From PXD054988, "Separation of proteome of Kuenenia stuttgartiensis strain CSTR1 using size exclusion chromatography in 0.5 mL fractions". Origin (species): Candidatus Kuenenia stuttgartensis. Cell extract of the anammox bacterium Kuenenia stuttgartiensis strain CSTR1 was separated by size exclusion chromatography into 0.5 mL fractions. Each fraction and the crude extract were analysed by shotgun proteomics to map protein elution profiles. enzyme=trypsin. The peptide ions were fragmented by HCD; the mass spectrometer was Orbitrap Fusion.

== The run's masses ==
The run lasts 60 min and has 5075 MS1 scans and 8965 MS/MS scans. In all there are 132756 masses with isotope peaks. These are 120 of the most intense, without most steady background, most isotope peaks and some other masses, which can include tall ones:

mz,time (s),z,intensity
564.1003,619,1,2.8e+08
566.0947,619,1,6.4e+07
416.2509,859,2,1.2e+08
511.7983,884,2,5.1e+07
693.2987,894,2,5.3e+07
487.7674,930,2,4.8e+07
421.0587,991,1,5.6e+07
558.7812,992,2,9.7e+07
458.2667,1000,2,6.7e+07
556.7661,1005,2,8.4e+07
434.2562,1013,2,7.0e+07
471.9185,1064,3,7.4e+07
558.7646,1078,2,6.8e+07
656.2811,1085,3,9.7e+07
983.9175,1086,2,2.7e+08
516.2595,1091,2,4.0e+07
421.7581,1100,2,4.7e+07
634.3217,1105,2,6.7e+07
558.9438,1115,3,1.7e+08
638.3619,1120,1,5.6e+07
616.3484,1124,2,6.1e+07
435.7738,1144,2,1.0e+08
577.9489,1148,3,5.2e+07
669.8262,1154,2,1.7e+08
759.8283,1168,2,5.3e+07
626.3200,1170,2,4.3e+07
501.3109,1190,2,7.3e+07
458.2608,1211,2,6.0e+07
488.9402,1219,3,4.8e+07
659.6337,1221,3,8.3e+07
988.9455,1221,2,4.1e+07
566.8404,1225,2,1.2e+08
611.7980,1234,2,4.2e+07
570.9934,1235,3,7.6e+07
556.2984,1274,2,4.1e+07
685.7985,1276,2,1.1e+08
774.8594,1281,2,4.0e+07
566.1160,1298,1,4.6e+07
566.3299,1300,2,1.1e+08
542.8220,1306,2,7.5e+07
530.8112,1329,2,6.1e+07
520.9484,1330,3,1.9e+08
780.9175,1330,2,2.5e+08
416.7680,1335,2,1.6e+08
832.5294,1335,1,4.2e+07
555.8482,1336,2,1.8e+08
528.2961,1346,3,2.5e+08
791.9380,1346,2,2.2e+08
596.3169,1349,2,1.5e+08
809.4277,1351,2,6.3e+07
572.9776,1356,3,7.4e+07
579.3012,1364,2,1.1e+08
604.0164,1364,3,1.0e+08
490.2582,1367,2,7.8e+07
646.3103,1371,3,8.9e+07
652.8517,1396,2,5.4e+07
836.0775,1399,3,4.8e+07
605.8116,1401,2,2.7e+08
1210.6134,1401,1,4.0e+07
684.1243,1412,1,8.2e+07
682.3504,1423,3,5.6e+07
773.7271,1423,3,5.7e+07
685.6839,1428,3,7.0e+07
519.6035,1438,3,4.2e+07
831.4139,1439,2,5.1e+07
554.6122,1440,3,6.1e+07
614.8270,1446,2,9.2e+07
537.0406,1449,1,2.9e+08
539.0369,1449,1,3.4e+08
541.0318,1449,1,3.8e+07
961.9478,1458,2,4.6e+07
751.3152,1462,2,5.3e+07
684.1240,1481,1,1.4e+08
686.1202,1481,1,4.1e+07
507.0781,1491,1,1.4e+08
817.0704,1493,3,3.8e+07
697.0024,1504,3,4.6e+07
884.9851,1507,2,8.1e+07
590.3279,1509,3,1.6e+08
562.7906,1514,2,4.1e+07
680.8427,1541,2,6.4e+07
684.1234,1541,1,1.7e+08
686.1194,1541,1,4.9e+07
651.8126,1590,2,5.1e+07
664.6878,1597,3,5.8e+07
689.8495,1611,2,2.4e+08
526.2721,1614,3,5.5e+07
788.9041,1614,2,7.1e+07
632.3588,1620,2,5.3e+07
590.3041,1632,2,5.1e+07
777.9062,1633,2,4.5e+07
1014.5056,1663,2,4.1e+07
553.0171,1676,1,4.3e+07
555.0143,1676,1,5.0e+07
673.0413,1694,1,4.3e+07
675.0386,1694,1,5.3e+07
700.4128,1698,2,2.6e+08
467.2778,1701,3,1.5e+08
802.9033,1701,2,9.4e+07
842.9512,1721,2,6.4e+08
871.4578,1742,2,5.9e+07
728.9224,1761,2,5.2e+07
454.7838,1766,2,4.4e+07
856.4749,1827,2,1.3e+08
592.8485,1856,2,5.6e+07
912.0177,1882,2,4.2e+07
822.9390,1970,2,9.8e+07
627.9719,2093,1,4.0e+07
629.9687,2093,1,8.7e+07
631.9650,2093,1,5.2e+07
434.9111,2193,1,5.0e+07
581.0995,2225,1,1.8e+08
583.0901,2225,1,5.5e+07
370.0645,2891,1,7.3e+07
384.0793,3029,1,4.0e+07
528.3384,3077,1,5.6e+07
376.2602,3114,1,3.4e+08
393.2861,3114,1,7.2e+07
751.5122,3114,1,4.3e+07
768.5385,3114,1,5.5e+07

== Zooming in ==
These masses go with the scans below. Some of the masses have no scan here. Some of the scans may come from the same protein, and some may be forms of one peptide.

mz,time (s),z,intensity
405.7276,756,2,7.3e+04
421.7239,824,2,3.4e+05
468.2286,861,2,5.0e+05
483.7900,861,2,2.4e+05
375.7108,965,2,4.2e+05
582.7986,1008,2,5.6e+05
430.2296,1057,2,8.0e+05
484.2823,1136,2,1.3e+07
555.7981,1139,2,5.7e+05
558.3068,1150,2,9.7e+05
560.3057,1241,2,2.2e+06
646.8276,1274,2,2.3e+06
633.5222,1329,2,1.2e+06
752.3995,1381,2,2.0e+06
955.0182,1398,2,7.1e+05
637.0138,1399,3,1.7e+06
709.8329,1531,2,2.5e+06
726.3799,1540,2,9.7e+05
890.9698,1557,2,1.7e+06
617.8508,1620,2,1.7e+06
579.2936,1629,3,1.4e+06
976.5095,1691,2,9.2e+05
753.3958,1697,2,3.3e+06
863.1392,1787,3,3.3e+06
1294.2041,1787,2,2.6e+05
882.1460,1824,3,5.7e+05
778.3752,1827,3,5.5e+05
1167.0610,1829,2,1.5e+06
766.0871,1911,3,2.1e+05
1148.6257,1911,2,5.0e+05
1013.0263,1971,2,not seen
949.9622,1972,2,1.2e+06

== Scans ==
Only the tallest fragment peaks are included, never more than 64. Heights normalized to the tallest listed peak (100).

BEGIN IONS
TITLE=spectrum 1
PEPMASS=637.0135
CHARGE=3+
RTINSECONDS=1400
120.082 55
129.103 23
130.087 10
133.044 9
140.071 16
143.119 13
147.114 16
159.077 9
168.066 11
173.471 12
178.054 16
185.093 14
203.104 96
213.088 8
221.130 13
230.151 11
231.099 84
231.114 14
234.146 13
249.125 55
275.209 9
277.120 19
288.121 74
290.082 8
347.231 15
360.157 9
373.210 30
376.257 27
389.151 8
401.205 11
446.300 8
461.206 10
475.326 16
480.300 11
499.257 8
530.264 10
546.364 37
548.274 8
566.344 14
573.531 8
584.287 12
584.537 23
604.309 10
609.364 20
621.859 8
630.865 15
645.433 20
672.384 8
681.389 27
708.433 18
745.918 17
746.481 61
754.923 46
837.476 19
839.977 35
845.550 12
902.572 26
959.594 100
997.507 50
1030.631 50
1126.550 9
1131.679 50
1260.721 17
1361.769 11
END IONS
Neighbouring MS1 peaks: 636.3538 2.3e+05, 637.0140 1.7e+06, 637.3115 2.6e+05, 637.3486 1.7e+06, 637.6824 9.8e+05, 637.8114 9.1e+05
Peak assignments:
  147.114 y1
  275.209 y2
  376.257 y3
  475.326 y4
  546.364 y5
  645.433 y6
  746.481 y7
  845.550 y8
  902.572 y9
  959.594 y10
  480.300 y10(2+)
  1030.631 y11
  1131.679 y12
  566.344 y12(2+)
  1260.721 y13
  630.865 y13(2+)
  1361.769 y14
  681.389 y14(2+)
  754.923 y15(2+)
  839.977 y17(2+)
  231.099 b2
  288.121 b3
  401.205 b4
  548.274 b5
  129.103 y1-H2O
  130.087 y1-NH3
  621.859 y13-H2O(2+)
  672.384 y14-H2O(2+)
  745.918 y15-H2O(2+)
  213.088 b2-H2O
  530.264 b5-H2O
  203.104 a2
  373.210 a4
  221.130 internal FT-CO
  230.151 internal TK
  231.114 internal FT-H2O
  249.125 internal FT
  120.082 imm. F
Candidate: TEGIFTETAGGVTVAVTKK (near certain, 99%)
Protein: Threonine synthase (thrC, Q1PUL7, Kuenenia stuttgartiensis)

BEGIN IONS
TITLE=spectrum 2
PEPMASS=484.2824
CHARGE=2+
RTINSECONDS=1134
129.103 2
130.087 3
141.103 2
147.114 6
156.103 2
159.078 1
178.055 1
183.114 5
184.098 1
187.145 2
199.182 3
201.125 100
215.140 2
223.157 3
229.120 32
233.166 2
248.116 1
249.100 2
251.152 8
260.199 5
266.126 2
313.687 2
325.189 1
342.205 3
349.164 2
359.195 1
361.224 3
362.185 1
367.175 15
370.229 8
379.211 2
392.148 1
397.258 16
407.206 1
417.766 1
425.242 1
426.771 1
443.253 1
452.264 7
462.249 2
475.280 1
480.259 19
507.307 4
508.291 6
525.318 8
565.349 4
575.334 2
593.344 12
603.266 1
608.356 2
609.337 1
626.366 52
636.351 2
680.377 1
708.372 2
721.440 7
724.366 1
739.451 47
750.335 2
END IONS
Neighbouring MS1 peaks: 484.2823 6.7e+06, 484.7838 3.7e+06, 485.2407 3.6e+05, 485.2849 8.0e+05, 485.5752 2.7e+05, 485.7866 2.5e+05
Peak assignments: none
Candidate: not identified

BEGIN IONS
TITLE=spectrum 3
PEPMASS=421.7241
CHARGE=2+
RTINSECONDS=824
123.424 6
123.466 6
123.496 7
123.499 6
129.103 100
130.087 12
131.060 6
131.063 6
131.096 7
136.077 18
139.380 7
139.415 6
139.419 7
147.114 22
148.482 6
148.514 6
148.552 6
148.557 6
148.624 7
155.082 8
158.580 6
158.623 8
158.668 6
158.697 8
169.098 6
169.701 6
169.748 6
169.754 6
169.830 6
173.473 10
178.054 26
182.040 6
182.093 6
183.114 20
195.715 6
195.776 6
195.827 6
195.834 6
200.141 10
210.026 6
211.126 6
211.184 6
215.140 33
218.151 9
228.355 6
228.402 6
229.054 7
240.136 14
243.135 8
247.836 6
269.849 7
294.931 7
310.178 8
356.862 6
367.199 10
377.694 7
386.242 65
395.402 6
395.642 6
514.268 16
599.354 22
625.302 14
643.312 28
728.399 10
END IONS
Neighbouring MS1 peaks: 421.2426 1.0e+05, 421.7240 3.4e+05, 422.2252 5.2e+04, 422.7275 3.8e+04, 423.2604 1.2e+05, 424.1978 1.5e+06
Peak assignments:
  147.114 y1
  310.178 y2
  367.199 y3
  514.268 y4
  643.312 y5
  200.141 b2
  129.103 y1-H2O
  130.087 y1-NH3
  625.302 y5-H2O
  377.694 y6-NH3(2+)
  183.114 b2-NH3
  136.077 imm. Y
Candidate: AKEFGYK (near certain, 99%)
Protein: Threonine synthase (thrC, Q1PUL7, Kuenenia stuttgartiensis)

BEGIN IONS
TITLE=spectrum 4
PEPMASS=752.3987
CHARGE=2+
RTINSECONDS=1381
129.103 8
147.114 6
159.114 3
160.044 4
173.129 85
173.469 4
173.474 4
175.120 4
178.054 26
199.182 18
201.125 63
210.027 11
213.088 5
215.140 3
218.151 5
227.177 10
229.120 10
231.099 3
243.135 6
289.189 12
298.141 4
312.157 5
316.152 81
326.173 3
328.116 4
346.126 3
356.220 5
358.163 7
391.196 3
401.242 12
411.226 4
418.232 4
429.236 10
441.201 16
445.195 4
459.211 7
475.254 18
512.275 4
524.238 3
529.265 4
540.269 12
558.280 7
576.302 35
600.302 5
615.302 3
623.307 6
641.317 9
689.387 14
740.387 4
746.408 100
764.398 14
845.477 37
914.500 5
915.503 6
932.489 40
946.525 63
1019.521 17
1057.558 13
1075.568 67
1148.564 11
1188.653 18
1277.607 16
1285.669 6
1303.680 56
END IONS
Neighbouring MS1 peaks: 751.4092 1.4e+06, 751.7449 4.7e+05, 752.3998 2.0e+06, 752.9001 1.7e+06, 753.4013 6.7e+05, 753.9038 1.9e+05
Peak assignments:
  147.114 y1
  218.151 y2
  289.189 y3
  418.232 y4
  475.254 y5
  576.302 y6
  689.387 y7
  746.408 y8
  845.477 y9
  946.525 y10
  1075.568 y11
  1188.653 y12
  1303.680 y13
  201.125 b2
  316.152 b3
  429.236 b4
  558.280 b5
  129.103 y1-H2O
  1057.558 y11-H2O
  1285.669 y13-H2O
  298.141 b3-H2O
  411.226 b4-H2O
  540.269 b5-H2O
  641.317 b6-H2O
  740.387 b7-H2O
  173.129 a2
  401.242 a4
  213.088 internal ET-H2O
  215.140 internal IT
  229.120 internal DI
  231.099 internal ET
  243.135 internal IE
  358.163 internal DIE
  459.211 internal DIET
Candidate: TVDIETVGITGEAAK (near certain, 99%)
Protein: Putative glucosylglycerate synthase (KsCSTR_46950, Q1PW44, Kuenenia stuttgartiensis)

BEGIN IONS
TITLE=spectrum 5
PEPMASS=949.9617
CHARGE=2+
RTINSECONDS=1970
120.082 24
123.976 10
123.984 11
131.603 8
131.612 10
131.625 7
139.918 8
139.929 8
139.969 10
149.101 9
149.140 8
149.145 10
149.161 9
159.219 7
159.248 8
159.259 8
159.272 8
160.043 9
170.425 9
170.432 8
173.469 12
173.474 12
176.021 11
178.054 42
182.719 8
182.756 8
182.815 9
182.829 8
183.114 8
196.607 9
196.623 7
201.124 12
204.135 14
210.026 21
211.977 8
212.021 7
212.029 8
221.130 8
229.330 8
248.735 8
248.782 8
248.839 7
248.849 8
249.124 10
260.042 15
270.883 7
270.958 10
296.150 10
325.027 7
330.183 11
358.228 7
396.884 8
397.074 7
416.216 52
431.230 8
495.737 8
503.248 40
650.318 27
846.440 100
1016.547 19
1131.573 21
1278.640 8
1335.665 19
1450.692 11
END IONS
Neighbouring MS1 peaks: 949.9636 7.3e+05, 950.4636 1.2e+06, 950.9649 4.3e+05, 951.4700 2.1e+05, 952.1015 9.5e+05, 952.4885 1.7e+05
Peak assignments:
  204.135 y2
  416.216 y4
  503.248 y5
  650.318 y6
  846.440 y8
  1016.547 y10
  1131.573 y11
  1278.640 y12
  1335.665 y13
  1450.692 y14
  201.124 b2
  183.114 b2-H2O
  330.183 b3-H2O
  431.230 b4-H2O
  221.130 internal TF-CO
  249.124 internal TF
  120.082 imm. F
Candidate: VTFTDGFDGLPVFSPDGK (near certain, 99%)
Protein: Exported protein (KsCSTR_38500, A0A6G7GVD4, Kuenenia stuttgartiensis)

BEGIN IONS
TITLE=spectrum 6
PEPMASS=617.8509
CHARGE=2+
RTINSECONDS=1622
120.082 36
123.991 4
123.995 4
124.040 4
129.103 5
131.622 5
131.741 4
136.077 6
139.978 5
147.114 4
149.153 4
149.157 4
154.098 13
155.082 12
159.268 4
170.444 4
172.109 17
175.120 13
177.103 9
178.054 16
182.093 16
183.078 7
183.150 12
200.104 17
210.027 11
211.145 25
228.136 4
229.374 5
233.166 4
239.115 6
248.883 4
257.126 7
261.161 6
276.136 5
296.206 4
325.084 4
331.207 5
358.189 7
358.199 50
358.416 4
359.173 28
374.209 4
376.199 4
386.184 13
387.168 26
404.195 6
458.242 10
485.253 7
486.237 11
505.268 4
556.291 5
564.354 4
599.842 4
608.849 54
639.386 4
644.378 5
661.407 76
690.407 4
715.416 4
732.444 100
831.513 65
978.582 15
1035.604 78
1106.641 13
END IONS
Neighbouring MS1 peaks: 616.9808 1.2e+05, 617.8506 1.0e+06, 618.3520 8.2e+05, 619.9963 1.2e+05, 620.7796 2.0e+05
Peak assignments:
  175.120 y1
  564.354 y4
  661.407 y5
  331.207 y5(2+)
  732.444 y6
  831.513 y7
  978.582 y8
  1035.604 y9
  1106.641 y10
  200.104 b2
  257.126 b3
  404.195 b4
  644.378 y5-NH3
  715.416 y6-NH3
  182.093 b2-H2O
  183.078 b2-NH3
  239.115 b3-H2O
  386.184 b4-H2O
  387.168 b4-NH3
  485.253 b5-H2O
  486.237 b5-NH3
  556.291 b6-H2O
  172.109 a2
  376.199 a4
  608.849 p-H2O(2+)
  183.150 internal PL-CO
  211.145 internal PL
  276.136 internal AGF
  374.209 internal PLY
  120.082 imm. F
  136.077 imm. Y
Candidate: QAGFVAPLYLR (near certain, 99%)
Protein: Putative glucosylglycerate synthase (KsCSTR_46950, Q1PW44, Kuenenia stuttgartiensis)

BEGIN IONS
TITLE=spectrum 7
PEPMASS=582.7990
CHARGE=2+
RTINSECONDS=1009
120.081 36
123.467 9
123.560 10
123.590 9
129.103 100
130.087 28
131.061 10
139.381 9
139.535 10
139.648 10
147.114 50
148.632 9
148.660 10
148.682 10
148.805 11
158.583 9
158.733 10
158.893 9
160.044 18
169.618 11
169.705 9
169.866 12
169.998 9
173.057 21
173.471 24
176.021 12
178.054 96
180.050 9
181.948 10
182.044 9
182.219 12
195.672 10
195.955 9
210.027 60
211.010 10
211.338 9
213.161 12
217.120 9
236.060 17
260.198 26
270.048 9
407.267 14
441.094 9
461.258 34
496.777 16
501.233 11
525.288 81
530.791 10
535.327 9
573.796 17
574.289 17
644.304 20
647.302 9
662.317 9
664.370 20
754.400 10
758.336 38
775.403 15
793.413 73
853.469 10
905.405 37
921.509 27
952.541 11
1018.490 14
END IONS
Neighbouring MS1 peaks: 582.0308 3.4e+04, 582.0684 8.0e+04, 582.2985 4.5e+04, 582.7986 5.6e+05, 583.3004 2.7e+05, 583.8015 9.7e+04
Peak assignments:
  147.114 y1
  260.198 y2
  407.267 y3
  535.327 y4
  664.370 y5
  793.413 y6
  921.509 y7
  461.258 y7(2+)
  496.777 y8(2+)
  525.288 y9(2+)
  173.057 b2
  501.233 b5
  758.336 b7
  905.405 b8
  1018.490 b9
  129.103 y1-H2O
  130.087 y1-NH3
  775.403 y6-H2O
  573.796 p-H2O(2+)
  574.289 p-NH3(2+)
  120.081 imm. F
Candidate: DGAKEEQFLK (near certain, 99%)
Protein: Exported protein (KsCSTR_38500, A0A6G7GVD4, Kuenenia stuttgartiensis)

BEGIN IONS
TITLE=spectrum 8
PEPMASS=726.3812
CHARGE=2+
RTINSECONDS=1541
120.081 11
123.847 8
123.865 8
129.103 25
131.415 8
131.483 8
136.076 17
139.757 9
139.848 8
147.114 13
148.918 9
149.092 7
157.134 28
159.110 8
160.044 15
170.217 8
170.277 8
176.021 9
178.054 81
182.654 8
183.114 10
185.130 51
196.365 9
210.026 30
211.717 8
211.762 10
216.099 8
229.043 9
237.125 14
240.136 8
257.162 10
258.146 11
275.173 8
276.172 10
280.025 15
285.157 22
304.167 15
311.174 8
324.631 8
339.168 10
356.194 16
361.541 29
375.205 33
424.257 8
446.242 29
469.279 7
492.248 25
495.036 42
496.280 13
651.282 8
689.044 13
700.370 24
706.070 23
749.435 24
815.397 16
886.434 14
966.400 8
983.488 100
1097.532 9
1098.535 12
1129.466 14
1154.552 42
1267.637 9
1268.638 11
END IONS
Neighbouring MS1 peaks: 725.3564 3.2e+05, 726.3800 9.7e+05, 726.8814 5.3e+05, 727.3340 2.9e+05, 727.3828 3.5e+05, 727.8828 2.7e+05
Peak assignments:
  147.114 y1
  496.280 y4
  700.370 y6
  815.397 y7
  886.434 y8
  983.488 y9
  492.248 y9(2+)
  1097.532 y10
  1154.552 y11
  1267.637 y12
  185.130 b2
  469.279 b5
  129.103 y1-H2O
  157.134 a2
  285.157 internal IGN
  356.194 internal AIGN
  651.282 internal PADGFY
  120.081 imm. F
  136.076 imm. Y
  1098.535 y10 M+1
  1268.638 y12 M+1
Candidate: IAIGNPADGFYSVK (near certain, 99%)
Protein: Threonine synthase (thrC, Q1PUL7, Kuenenia stuttgartiensis)

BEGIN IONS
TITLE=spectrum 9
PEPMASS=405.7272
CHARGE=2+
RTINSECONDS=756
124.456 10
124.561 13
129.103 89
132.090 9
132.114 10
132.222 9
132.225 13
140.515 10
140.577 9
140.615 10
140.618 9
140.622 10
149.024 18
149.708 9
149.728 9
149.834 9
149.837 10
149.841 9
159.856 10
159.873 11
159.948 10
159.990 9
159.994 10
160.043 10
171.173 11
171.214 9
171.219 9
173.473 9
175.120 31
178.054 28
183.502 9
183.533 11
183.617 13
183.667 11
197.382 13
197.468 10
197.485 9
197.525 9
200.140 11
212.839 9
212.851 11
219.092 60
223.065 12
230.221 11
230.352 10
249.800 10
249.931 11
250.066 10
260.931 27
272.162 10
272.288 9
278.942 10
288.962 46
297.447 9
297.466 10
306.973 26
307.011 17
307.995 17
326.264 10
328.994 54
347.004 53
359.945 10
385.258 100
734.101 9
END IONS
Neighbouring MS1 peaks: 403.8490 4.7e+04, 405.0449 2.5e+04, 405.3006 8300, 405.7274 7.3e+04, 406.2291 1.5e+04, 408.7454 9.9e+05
Peak assignments: none
Candidate: no confident match

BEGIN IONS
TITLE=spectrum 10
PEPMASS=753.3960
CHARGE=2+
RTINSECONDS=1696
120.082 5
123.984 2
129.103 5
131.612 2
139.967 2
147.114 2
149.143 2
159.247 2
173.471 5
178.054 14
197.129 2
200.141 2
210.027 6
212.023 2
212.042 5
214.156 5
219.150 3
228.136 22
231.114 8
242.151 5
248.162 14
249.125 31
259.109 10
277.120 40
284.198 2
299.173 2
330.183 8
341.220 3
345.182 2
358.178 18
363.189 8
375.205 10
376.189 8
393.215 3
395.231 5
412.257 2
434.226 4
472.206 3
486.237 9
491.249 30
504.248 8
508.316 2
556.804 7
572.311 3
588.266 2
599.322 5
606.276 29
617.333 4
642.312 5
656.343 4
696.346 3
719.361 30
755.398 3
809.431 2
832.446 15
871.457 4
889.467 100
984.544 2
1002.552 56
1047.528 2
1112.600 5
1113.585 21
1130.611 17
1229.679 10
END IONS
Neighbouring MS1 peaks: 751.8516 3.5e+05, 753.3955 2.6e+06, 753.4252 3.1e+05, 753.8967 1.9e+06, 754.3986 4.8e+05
Peak assignments:
  147.114 y1
  248.162 y2
  363.189 y3
  434.226 y4
  491.249 y5
  606.276 y6
  719.361 y7
  832.446 y8
  889.467 y9
  1002.552 y10
  1130.611 y11
  1229.679 y12
  277.120 b2
  376.189 b3
  504.248 b4
  617.333 b5
  129.103 y1-H2O
  345.182 y3-H2O
  588.266 y6-H2O
  871.457 y9-H2O
  984.544 y10-H2O
  1112.600 y11-H2O
  1113.585 y11-NH3
  556.804 y11-H2O(2+)
  259.109 b2-H2O
  358.178 b3-H2O
  486.237 b4-H2O
  599.322 b5-H2O
  656.343 b6-H2O
  249.125 a2
  200.141 internal VQ-CO
  214.156 internal QL-CO
  228.136 internal VQ
  242.151 internal QL
  284.198 internal LGL
  299.173 internal QLG
  341.220 internal VQL
  375.205 internal FVQ
  412.257 internal QLGL
  120.082 imm. F
Candidate: EFVQLGLIDGADTK (near certain, 99%)
Protein: Threonine synthase (thrC, Q1PUL7, Kuenenia stuttgartiensis)

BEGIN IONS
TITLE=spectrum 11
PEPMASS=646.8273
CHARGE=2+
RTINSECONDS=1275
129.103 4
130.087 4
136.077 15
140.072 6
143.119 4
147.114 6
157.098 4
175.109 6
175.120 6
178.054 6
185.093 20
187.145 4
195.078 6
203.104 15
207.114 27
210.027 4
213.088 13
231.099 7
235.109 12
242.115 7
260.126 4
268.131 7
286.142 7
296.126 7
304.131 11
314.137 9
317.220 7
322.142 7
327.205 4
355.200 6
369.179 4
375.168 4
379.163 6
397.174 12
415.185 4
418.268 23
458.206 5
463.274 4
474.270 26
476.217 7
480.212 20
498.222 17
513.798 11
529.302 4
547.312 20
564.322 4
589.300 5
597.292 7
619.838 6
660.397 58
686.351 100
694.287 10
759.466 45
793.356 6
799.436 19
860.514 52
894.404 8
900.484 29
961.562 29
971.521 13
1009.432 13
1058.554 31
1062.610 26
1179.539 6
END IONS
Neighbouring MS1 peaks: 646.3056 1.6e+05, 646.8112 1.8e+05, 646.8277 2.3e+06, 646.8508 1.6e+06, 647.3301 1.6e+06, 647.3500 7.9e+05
Peak assignments:
  175.120 y1
  474.270 y4
  589.300 y5
  686.351 y6
  799.436 y7
  900.484 y8
  971.521 y9
  1058.554 y10
  235.109 b2
  322.142 b3
  304.131 b3-H2O
  375.168 b4-H2O
  476.217 b5-H2O
  207.114 a2
  242.115 internal SAT-H2O
  260.126 internal SAT
  286.142 internal DGI
  415.185 internal DGIE
  136.077 imm. Y
Candidate: AYSATIPDGIER (near certain, 99%)
Protein: Putative glucosylglycerate synthase (KsCSTR_46950, Q1PW44, Kuenenia stuttgartiensis)
Probable second peptide in the scan: ETTTTVLETGLK/2 at m/z 646.85, with y1 147.114, b2 231.099, y3 317.220, y4 418.268, y5 547.312, y6 660.397, y7 759.466, y8 860.514, y9 961.562, y10 1062.610

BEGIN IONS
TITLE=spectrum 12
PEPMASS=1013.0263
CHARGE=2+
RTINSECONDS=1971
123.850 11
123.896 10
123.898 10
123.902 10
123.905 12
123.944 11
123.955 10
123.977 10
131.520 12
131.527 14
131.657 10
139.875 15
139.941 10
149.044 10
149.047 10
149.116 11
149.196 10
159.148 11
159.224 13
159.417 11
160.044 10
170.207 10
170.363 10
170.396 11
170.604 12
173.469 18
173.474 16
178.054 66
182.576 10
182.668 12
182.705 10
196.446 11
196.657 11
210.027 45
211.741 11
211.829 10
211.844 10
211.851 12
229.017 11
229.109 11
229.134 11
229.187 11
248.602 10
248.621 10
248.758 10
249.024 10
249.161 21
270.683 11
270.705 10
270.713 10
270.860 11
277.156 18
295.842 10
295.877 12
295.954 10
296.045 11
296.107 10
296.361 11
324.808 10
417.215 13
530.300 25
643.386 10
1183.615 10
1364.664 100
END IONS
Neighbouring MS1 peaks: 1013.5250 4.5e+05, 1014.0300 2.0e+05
Peak assignments:
  1364.664 y12
  277.156 b2
  530.300 b5-H2O
  643.386 b6-H2O
  249.161 a2
Candidate: IYLGTIPDFTTEDIEGLK (toss-up, 60%); or other (toss-up, 40%)
Protein: Exported protein (KsCSTR_38500, A0A6G7GVD4, Kuenenia stuttgartiensis), if the peptide is right

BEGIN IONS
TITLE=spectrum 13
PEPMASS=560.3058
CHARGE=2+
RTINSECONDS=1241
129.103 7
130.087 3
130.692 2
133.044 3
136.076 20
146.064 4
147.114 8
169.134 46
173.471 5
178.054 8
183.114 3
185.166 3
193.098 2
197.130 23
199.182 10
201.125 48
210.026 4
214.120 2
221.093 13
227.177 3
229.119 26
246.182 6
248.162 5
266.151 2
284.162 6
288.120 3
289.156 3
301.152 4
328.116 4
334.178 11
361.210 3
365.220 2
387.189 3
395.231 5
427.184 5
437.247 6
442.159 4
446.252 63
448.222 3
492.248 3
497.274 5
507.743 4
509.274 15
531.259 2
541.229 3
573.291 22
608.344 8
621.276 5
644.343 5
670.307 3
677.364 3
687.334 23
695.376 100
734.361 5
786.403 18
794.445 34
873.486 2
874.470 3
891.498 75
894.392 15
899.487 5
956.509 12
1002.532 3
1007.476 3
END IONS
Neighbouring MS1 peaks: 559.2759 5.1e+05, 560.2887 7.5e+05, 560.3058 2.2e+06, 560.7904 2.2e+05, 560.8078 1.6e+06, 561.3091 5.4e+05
Peak assignments:
  147.114 y1
  248.162 y2
  395.231 y3
  509.274 y4
  608.344 y5
  695.376 y6
  794.445 y7
  891.498 y8
  446.252 y8(2+)
  229.119 b2
  129.103 y1-H2O
  130.087 y1-NH3
  492.248 y4-NH3
  677.364 y6-H2O
  873.486 y8-H2O
  874.470 y8-NH3
  437.247 y8-H2O(2+)
  1002.532 y9-H2O
  201.125 a2
  169.134 internal PV-CO
  197.130 internal PV
  214.120 internal VN
  266.151 internal PVS-H2O
  284.162 internal PVS
  301.152 internal SVN
  448.222 internal SVNF
  497.274 internal PVSVN
Candidate: VEPVSVNFTK (near certain, 99%)
Protein: Putative glucosylglycerate synthase (KsCSTR_46950, Q1PW44, Kuenenia stuttgartiensis)
Probable second peptide in the scan: YGLVNPDDVK/2 at m/z 560.29, with b2 221.093, y2 246.182, b3 334.178, y3 361.210, y5 573.291, b6 644.343, y6 687.334, y7 786.403, y8 899.487, y9 956.509

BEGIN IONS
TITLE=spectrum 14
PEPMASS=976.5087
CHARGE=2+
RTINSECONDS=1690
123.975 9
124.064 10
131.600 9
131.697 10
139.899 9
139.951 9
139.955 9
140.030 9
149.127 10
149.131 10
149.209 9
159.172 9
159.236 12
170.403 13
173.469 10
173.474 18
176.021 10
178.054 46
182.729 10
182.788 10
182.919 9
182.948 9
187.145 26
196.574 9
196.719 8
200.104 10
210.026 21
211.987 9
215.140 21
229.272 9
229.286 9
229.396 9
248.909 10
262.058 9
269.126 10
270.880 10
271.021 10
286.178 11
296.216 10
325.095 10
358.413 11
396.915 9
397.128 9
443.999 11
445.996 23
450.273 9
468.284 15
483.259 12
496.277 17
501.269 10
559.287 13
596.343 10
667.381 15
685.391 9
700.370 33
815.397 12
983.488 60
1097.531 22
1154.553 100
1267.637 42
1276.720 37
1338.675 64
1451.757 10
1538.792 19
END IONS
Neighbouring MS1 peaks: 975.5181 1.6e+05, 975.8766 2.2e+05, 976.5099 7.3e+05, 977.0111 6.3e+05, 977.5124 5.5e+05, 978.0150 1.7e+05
Relative to scan 8, the neutral mass is about 500.25 Da heavier. The peaks in common include that scan's y4, y6, y7, y9, y10, y11 and y12. Shifted by that mass: that scan's b2 to 685.391 (b7 here).
Peak assignments:
  496.277 y4
  700.370 y6
  815.397 y7
  983.488 y9
  1097.531 y10
  1154.553 y11
  1267.637 y12
  1338.675 y13
  1451.757 y14
  1538.792 y15
  215.140 b2
  286.178 b3
  501.269 b5
  685.391 b7
  483.259 b5-H2O
  596.343 b6-H2O
  667.381 b7-H2O
  187.145 a2
  200.104 internal AQ
  269.126 internal GNP
Candidate: TIAQSIAIGNPADGFYSVK (near certain, 99%)
Protein: Threonine synthase (thrC, Q1PUL7, Kuenenia stuttgartiensis)

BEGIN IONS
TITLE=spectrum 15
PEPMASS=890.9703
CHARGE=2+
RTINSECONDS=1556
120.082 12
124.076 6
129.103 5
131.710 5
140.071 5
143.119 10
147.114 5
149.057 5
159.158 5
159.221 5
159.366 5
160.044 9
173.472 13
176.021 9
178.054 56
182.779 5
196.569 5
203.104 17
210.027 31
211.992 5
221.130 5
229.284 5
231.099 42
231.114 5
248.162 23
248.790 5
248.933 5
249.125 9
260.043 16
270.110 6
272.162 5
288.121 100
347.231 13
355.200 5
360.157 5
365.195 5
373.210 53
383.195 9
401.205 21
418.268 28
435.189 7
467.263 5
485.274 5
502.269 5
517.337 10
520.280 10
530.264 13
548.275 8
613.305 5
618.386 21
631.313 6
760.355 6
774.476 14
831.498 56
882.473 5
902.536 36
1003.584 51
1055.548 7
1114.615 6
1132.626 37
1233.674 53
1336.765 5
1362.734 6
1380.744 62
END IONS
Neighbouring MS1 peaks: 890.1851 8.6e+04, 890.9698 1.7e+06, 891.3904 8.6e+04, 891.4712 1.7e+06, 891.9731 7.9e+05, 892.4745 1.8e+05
Against scan 1, the neutral mass is about 128.09 Da lighter. Shared peaks include scan 1's b2, b3, b4, b5 and y1. Moved by the same mass: that scan's y3 to 248.162 (y2 here), y4 to 347.231 (y3 here), y5 to 418.268 (y4 here), y6 to 517.337 (y5 here), y7 to 618.386 (y6 here).
Peak assignments:
  147.114 y1
  248.162 y2
  347.231 y3
  418.268 y4
  517.337 y5
  618.386 y6
  774.476 y8
  831.498 y9
  902.536 y10
  1003.584 y11
  1132.626 y12
  1233.674 y13
  1380.744 y14
  231.099 b2
  288.121 b3
  401.205 b4
  548.275 b5
  129.103 y1-H2O
  1114.615 y12-H2O
  1362.734 y14-H2O
  270.110 b3-H2O
  383.195 b4-H2O
  530.264 b5-H2O
  631.313 b6-H2O
  760.355 b7-H2O
  203.104 a2
  373.210 a4
  520.280 a5
  221.130 internal FT-CO
  231.114 internal FT-H2O
  249.125 internal FT
  272.162 internal TVA
  120.082 imm. F
Candidate: TEGIFTETAGGVTVAVTK (near certain, 99%)
Protein: Threonine synthase (thrC, Q1PUL7, Kuenenia stuttgartiensis)

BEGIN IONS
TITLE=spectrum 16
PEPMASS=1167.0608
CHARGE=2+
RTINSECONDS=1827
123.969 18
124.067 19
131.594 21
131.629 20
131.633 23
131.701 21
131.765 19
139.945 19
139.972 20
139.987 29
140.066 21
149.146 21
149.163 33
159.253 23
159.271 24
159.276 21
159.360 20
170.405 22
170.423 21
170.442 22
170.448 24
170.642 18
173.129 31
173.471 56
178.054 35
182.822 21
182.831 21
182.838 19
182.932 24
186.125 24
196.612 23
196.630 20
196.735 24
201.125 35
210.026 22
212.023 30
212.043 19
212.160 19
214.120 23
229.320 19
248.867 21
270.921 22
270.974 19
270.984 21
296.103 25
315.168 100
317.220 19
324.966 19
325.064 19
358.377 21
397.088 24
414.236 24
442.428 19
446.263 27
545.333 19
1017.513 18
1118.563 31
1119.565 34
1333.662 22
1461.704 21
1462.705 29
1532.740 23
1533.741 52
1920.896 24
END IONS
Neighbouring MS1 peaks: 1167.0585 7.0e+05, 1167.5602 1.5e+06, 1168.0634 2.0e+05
Peak assignments:
  317.220 y3
  446.263 y4
  545.333 y5
  1017.513 y9
  1118.563 y10
  1461.704 y13
  1532.740 y14
  201.125 b2
  315.168 b3
  414.236 b4
  173.129 a2
  1119.565 y10 M+1
  1462.705 y13 M+1
Candidate: SINVSGGWAEDVTDDELVEGIK (very likely, 90%)
Protein: Threonine synthase (thrC, Q1PUL7, Kuenenia stuttgartiensis)

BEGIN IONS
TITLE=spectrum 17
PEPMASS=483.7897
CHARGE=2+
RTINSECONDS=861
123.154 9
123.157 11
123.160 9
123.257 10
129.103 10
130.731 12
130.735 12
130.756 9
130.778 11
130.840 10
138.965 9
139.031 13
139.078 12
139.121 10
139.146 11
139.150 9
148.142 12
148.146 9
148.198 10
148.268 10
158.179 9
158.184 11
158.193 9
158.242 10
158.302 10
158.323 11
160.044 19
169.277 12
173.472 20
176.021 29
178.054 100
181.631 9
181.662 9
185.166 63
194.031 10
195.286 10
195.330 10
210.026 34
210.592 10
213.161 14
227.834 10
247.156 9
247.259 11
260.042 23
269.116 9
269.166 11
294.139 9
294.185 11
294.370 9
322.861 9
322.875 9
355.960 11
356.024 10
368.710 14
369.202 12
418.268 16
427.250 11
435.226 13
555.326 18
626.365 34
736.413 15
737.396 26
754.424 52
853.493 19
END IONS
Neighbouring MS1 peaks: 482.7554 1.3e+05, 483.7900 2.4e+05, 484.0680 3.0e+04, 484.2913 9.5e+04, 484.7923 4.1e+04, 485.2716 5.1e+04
Peak assignments:
  418.268 y4
  555.326 y5
  626.365 y6
  754.424 y7
  853.493 y8
  427.250 y8(2+)
  213.161 b2
  129.103 y1-H2O
  736.413 y7-H2O
  737.396 y7-NH3
  368.710 y7-H2O(2+)
  369.202 y7-NH3(2+)
  185.166 a2
Candidate: IVQAHLGTK (near certain, 99%)
Protein: Putative glucosylglycerate synthase (KsCSTR_46950, Q1PW44, Kuenenia stuttgartiensis)

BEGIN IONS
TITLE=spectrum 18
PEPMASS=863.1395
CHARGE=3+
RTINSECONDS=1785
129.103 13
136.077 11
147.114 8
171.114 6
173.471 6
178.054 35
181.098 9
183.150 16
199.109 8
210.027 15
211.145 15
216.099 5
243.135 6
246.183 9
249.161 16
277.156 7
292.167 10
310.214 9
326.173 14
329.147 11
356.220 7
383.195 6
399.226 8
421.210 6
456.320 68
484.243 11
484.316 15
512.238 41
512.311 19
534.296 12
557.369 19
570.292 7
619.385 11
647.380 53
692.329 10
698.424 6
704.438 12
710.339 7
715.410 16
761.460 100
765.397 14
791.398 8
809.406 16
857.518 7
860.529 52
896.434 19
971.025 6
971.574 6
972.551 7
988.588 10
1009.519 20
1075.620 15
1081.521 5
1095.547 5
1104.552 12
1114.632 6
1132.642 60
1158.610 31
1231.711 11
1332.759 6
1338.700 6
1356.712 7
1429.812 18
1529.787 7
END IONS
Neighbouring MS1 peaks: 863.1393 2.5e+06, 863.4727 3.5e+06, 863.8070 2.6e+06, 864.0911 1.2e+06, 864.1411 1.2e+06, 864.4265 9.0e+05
Peak assignments:
  147.114 y1
  246.183 y2
  456.320 y4
  557.369 y5
  704.438 y6
  761.460 y7
  860.529 y8
  988.588 y9
  1075.620 y10
  1132.642 y11
  1231.711 y12
  1332.759 y13
  1429.812 y14
  715.410 y14(2+)
  971.025 y19(2+)
  292.167 b2
  421.210 b3
  534.296 b4
  647.380 b5
  857.518 b7
  972.551 b8
  1158.610 b10
  1356.712 b12
  129.103 y1-H2O
  1114.632 y11-H2O
  1338.700 b12-H2O
  619.385 a5
  171.114 internal PT-CO
  181.098 internal PT-H2O
  183.150 internal LP-CO
  199.109 internal PT
  211.145 internal LP
  216.099 internal SQ
  243.135 internal EL
  310.214 internal PLV
  326.173 internal PID
  356.220 internal ELL
  383.195 internal PIDG
  484.316 internal KELL
  512.238 internal PIDGE
  570.292 internal PTVGSQ
  136.077 imm. Y
Candidate: YKELLPIDGEPTVGSQVGFTPLVK (near certain, 99%)
Protein: Threonine synthase (thrC, Q1PUL7, Kuenenia stuttgartiensis)

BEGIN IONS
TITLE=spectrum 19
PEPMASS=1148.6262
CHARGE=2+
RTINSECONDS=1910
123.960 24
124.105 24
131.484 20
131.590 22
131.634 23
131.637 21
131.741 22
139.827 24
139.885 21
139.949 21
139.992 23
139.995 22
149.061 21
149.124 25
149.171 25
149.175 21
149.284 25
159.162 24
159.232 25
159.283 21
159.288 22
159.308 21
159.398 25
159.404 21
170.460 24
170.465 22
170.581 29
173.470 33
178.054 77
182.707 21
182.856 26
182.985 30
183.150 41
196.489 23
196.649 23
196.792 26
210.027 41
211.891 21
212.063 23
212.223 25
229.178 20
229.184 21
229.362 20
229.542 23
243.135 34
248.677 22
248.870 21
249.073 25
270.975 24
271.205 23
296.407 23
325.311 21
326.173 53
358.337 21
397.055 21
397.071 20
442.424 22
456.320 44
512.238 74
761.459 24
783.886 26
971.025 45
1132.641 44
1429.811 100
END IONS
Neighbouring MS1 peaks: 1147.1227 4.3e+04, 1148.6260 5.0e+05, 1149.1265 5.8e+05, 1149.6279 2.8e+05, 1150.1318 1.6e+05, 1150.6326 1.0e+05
Relative to scan 18, the neutral mass is about 291.16 Da lighter. Shared peaks include that scan's y4, y7, y11, y14 and y19(2+). Shifted by that mass: scan 18's b4 to 243.135 (b2 here).
Peak assignments:
  456.320 y4
  761.459 y7
  1132.641 y11
  1429.811 y14
  971.025 y19(2+)
  243.135 b2
Candidate: ELLPIDGEPTVGSQVGFTPLVK (very likely, 90%)
Protein: Threonine synthase (thrC, Q1PUL7, Kuenenia stuttgartiensis)

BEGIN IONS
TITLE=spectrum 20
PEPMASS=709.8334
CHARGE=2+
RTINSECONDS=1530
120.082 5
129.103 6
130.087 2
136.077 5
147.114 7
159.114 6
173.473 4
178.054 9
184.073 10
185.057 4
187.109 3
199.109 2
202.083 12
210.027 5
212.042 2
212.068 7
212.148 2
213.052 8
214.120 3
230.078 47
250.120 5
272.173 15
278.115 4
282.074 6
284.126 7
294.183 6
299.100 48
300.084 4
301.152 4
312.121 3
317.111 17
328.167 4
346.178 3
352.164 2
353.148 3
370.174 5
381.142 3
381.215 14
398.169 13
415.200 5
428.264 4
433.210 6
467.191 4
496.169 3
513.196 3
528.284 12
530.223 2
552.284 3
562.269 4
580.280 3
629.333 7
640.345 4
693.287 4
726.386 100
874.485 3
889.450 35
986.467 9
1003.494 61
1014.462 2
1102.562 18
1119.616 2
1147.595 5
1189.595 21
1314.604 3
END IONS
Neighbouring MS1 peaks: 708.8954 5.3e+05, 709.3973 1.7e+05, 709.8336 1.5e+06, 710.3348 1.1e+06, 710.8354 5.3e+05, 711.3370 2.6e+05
Peak assignments:
  147.114 y1
  294.183 y2
  381.215 y3
  528.284 y4
  629.333 y5
  726.386 y6
  889.450 y7
  1003.494 y8
  1102.562 y9
  1189.595 y10
  230.078 b2
  317.111 b3
  530.223 b5
  693.287 b6
  129.103 y1-H2O
  130.087 y1-NH3
  986.467 y8-NH3
  212.068 b2-H2O
  213.052 b2-NH3
  299.100 b3-H2O
  300.084 b3-NH3
  398.169 b4-H2O
  513.196 b5-NH3
  202.083 a2
  159.114 internal SV-CO
  187.109 internal SV
  199.109 internal PT
  214.120 internal VN
  250.120 internal NY-CO
  278.115 internal NY
  301.152 internal SVN
  328.167 internal PTF-H2O
  346.178 internal PTF
  433.210 internal PTFS
  580.280 internal PTFSF
  120.082 imm. F
  136.077 imm. Y
Candidate: NDSVNYPTFSFK (near certain, 99%)
Protein: Threonine synthase (thrC, Q1PUL7, Kuenenia stuttgartiensis)

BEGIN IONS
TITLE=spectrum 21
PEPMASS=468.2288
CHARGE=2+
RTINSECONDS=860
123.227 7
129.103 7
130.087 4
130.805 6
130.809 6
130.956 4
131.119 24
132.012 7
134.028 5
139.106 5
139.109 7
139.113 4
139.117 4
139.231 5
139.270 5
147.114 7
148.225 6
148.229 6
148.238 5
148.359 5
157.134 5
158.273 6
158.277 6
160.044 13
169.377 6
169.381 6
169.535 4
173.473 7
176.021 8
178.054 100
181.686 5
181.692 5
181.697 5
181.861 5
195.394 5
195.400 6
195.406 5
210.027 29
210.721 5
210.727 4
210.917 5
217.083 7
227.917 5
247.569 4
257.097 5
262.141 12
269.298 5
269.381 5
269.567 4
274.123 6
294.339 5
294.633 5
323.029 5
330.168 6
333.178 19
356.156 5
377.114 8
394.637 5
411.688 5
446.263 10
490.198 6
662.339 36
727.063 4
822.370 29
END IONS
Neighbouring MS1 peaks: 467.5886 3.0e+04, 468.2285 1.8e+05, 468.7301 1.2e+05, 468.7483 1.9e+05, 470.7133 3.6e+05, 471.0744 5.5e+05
Peak assignments:
  147.114 y1
  262.141 y2
  333.178 y3
  446.263 y4
  662.339 y6
  822.370 y7
  411.688 y7(2+)
  274.123 b2
  490.198 b4
  129.103 y1-H2O
  130.087 y1-NH3
  330.168 internal SEI
  377.114 internal C[Carbamidomethyl]SE
Candidate: LC[Carbamidomethyl]SEIADK (near certain, 99%)
Protein: Threonine synthase (thrC, Q1PUL7, Kuenenia stuttgartiensis)

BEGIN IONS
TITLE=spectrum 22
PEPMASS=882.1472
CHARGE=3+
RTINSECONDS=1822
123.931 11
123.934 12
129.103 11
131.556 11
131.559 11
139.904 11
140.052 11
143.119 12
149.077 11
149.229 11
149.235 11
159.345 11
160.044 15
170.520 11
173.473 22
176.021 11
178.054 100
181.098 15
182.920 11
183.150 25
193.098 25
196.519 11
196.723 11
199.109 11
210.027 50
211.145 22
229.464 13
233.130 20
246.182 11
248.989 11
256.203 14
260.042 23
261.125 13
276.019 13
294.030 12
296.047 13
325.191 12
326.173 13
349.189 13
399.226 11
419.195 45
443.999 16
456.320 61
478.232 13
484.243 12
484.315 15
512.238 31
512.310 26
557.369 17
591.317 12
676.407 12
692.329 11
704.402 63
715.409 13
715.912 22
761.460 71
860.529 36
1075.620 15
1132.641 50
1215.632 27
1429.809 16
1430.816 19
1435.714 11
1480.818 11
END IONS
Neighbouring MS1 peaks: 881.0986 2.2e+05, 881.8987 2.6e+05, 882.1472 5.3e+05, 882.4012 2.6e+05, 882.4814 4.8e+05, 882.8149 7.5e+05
Compared with scan 18, the neutral mass is about 57.02 Da heavier. Shared peaks include that scan's y4, y5, y7, y8, y10, y11, y14 and y14(2+). Shifted by that mass: that scan's b2 to 349.189, b3 to 478.232, b4 to 591.317, b5 to 704.402, b10 to 1215.632.
Peak assignments:
  246.182 y2
  456.320 y4
  557.369 y5
  761.460 y7
  860.529 y8
  1075.620 y10
  1132.641 y11
  1429.809 y14
  715.409 y14(2+)
  349.189 b2
  478.232 b3
  591.317 b4
  704.402 b5
  1215.632 b10
  129.103 y1-H2O
  193.098 a1
  676.407 a5
  326.173 internal PID
  484.315 internal KELL
  512.238 internal PIDGE
  715.912 y14(2+) M+1
  1430.816 y14 M+1
Candidate: [Carbamidomethyl]-YKELLPIDGEPTVGSQVGFTPLVK (likely, 65%); or other (long shot, 35%)
Protein: Threonine synthase (thrC, Q1PUL7, Kuenenia stuttgartiensis), if the peptide is right

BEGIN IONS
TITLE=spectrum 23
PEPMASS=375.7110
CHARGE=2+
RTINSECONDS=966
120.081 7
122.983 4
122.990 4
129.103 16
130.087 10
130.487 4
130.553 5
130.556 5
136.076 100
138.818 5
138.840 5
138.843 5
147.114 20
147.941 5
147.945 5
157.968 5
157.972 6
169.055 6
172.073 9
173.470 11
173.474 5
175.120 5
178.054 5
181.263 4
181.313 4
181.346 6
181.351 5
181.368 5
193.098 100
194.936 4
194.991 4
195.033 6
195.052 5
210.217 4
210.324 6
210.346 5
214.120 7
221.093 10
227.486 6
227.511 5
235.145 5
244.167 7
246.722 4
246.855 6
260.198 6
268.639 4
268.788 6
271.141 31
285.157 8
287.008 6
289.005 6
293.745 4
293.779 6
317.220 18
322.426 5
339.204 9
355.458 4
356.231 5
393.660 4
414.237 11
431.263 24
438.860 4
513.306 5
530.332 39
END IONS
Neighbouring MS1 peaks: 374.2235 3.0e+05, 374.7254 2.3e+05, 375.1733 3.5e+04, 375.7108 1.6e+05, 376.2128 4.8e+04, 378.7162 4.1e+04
Peak assignments:
  147.114 y1
  260.198 y2
  317.220 y3
  431.263 y4
  530.332 y5
  221.093 b2
  129.103 y1-H2O
  130.087 y1-NH3
  414.237 y4-NH3
  513.306 y5-NH3
  193.098 a2
  172.073 internal NG
  214.120 internal VN
  271.141 internal VNG
  285.157 internal NGL
  136.076 imm. Y
Candidate: GYVNGLK (near certain, 99%)
Protein: Threonine synthase (thrC, Q1PUL7, Kuenenia stuttgartiensis)

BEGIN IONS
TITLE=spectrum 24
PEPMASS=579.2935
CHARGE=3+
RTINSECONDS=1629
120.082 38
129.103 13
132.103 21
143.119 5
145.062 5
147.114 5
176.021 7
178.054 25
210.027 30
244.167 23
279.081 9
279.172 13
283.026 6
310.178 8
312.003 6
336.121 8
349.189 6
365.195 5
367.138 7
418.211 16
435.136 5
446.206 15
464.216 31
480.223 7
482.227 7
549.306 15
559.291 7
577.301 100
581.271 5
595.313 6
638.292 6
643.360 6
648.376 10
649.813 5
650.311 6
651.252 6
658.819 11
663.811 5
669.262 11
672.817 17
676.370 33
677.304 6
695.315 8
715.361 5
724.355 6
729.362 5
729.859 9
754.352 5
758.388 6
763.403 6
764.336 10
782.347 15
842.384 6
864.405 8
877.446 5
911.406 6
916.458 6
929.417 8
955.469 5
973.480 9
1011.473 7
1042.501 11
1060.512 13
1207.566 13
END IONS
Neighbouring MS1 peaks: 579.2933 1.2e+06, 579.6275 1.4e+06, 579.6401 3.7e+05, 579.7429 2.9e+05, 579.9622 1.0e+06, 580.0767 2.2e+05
Peak assignments: none
Candidate: no reliable match

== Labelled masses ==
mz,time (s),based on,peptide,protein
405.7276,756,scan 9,no label,-
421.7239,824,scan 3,AKEFGYK,thrC
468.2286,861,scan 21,LC[Carbamidomethyl]SEIADK,thrC
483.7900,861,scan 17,IVQAHLGTK,Putative glucosylglycerate synthase (Q1PW44)
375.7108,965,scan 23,GYVNGLK,thrC
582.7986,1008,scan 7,DGAKEEQFLK,Exported protein (A0A6G7GVD4)
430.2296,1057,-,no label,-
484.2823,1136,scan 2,no label,-
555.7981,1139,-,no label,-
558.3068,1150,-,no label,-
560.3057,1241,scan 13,VEPVSVNFTK,Putative glucosylglycerate synthase (Q1PW44)
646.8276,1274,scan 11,AYSATIPDGIER,Putative glucosylglycerate synthase (Q1PW44)
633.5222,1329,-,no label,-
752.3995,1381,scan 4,TVDIETVGITGEAAK,Putative glucosylglycerate synthase (Q1PW44)
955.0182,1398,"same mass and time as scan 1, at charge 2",TEGIFTETAGGVTVAVTKK,thrC
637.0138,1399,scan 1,TEGIFTETAGGVTVAVTKK,thrC
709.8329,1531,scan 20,NDSVNYPTFSFK,thrC
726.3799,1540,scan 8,IAIGNPADGFYSVK,thrC
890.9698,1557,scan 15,TEGIFTETAGGVTVAVTK,thrC
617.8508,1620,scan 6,QAGFVAPLYLR,Putative glucosylglycerate synthase (Q1PW44)
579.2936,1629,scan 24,no label,-
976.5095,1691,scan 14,TIAQSIAIGNPADGFYSVK,thrC
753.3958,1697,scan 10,EFVQLGLIDGADTK,thrC
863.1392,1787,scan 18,YKELLPIDGEPTVGSQVGFTPLVK,thrC
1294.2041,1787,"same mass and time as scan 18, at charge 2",YKELLPIDGEPTVGSQVGFTPLVK,thrC
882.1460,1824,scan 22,[Carbamidomethyl]-YKELLPIDGEPTVGSQVGFTPLVK (uncertain),"thrC, if the peptide is right"
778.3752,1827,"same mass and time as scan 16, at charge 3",SINVSGGWAEDVTDDELVEGIK,thrC
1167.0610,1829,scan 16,SINVSGGWAEDVTDDELVEGIK,thrC
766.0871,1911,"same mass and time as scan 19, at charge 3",ELLPIDGEPTVGSQVGFTPLVK,thrC
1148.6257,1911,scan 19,ELLPIDGEPTVGSQVGFTPLVK,thrC
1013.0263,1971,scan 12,IYLGTIPDFTTEDIEGLK (uncertain),"Exported protein (A0A6G7GVD4), if the peptide is right"
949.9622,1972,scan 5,VTFTDGFDGLPVFSPDGK,Exported protein (A0A6G7GVD4)

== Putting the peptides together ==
- Scans 1, 3, 8, 10, 14, 15, 16, 18, 19, 20, 21 and 23: 12 peptides of Threonine synthase (thrC, Q1PUL7, Kuenenia stuttgartiensis). These scans cover residues 10-16, 67-90, 107-118, 129-135, 196-203, 259-272, 302-342 and 347-365 of its 422 residues. Scan 22 may belong here too.
- Scans 4, 6, 11, 13 and 17: 5 peptides of Putative glucosylglycerate synthase (KsCSTR_46950, Q1PW44, Kuenenia stuttgartiensis). These scans cover residues 78-89, 145-155, 227-235 and 274-298 of its 419 residues.
- Scans 5 and 7: 2 peptides of Exported protein (KsCSTR_38500, A0A6G7GVD4, Kuenenia stuttgartiensis). These scans cover residues 29-38 and 319-336 of its 1003 residues. Scan 12 may belong here too.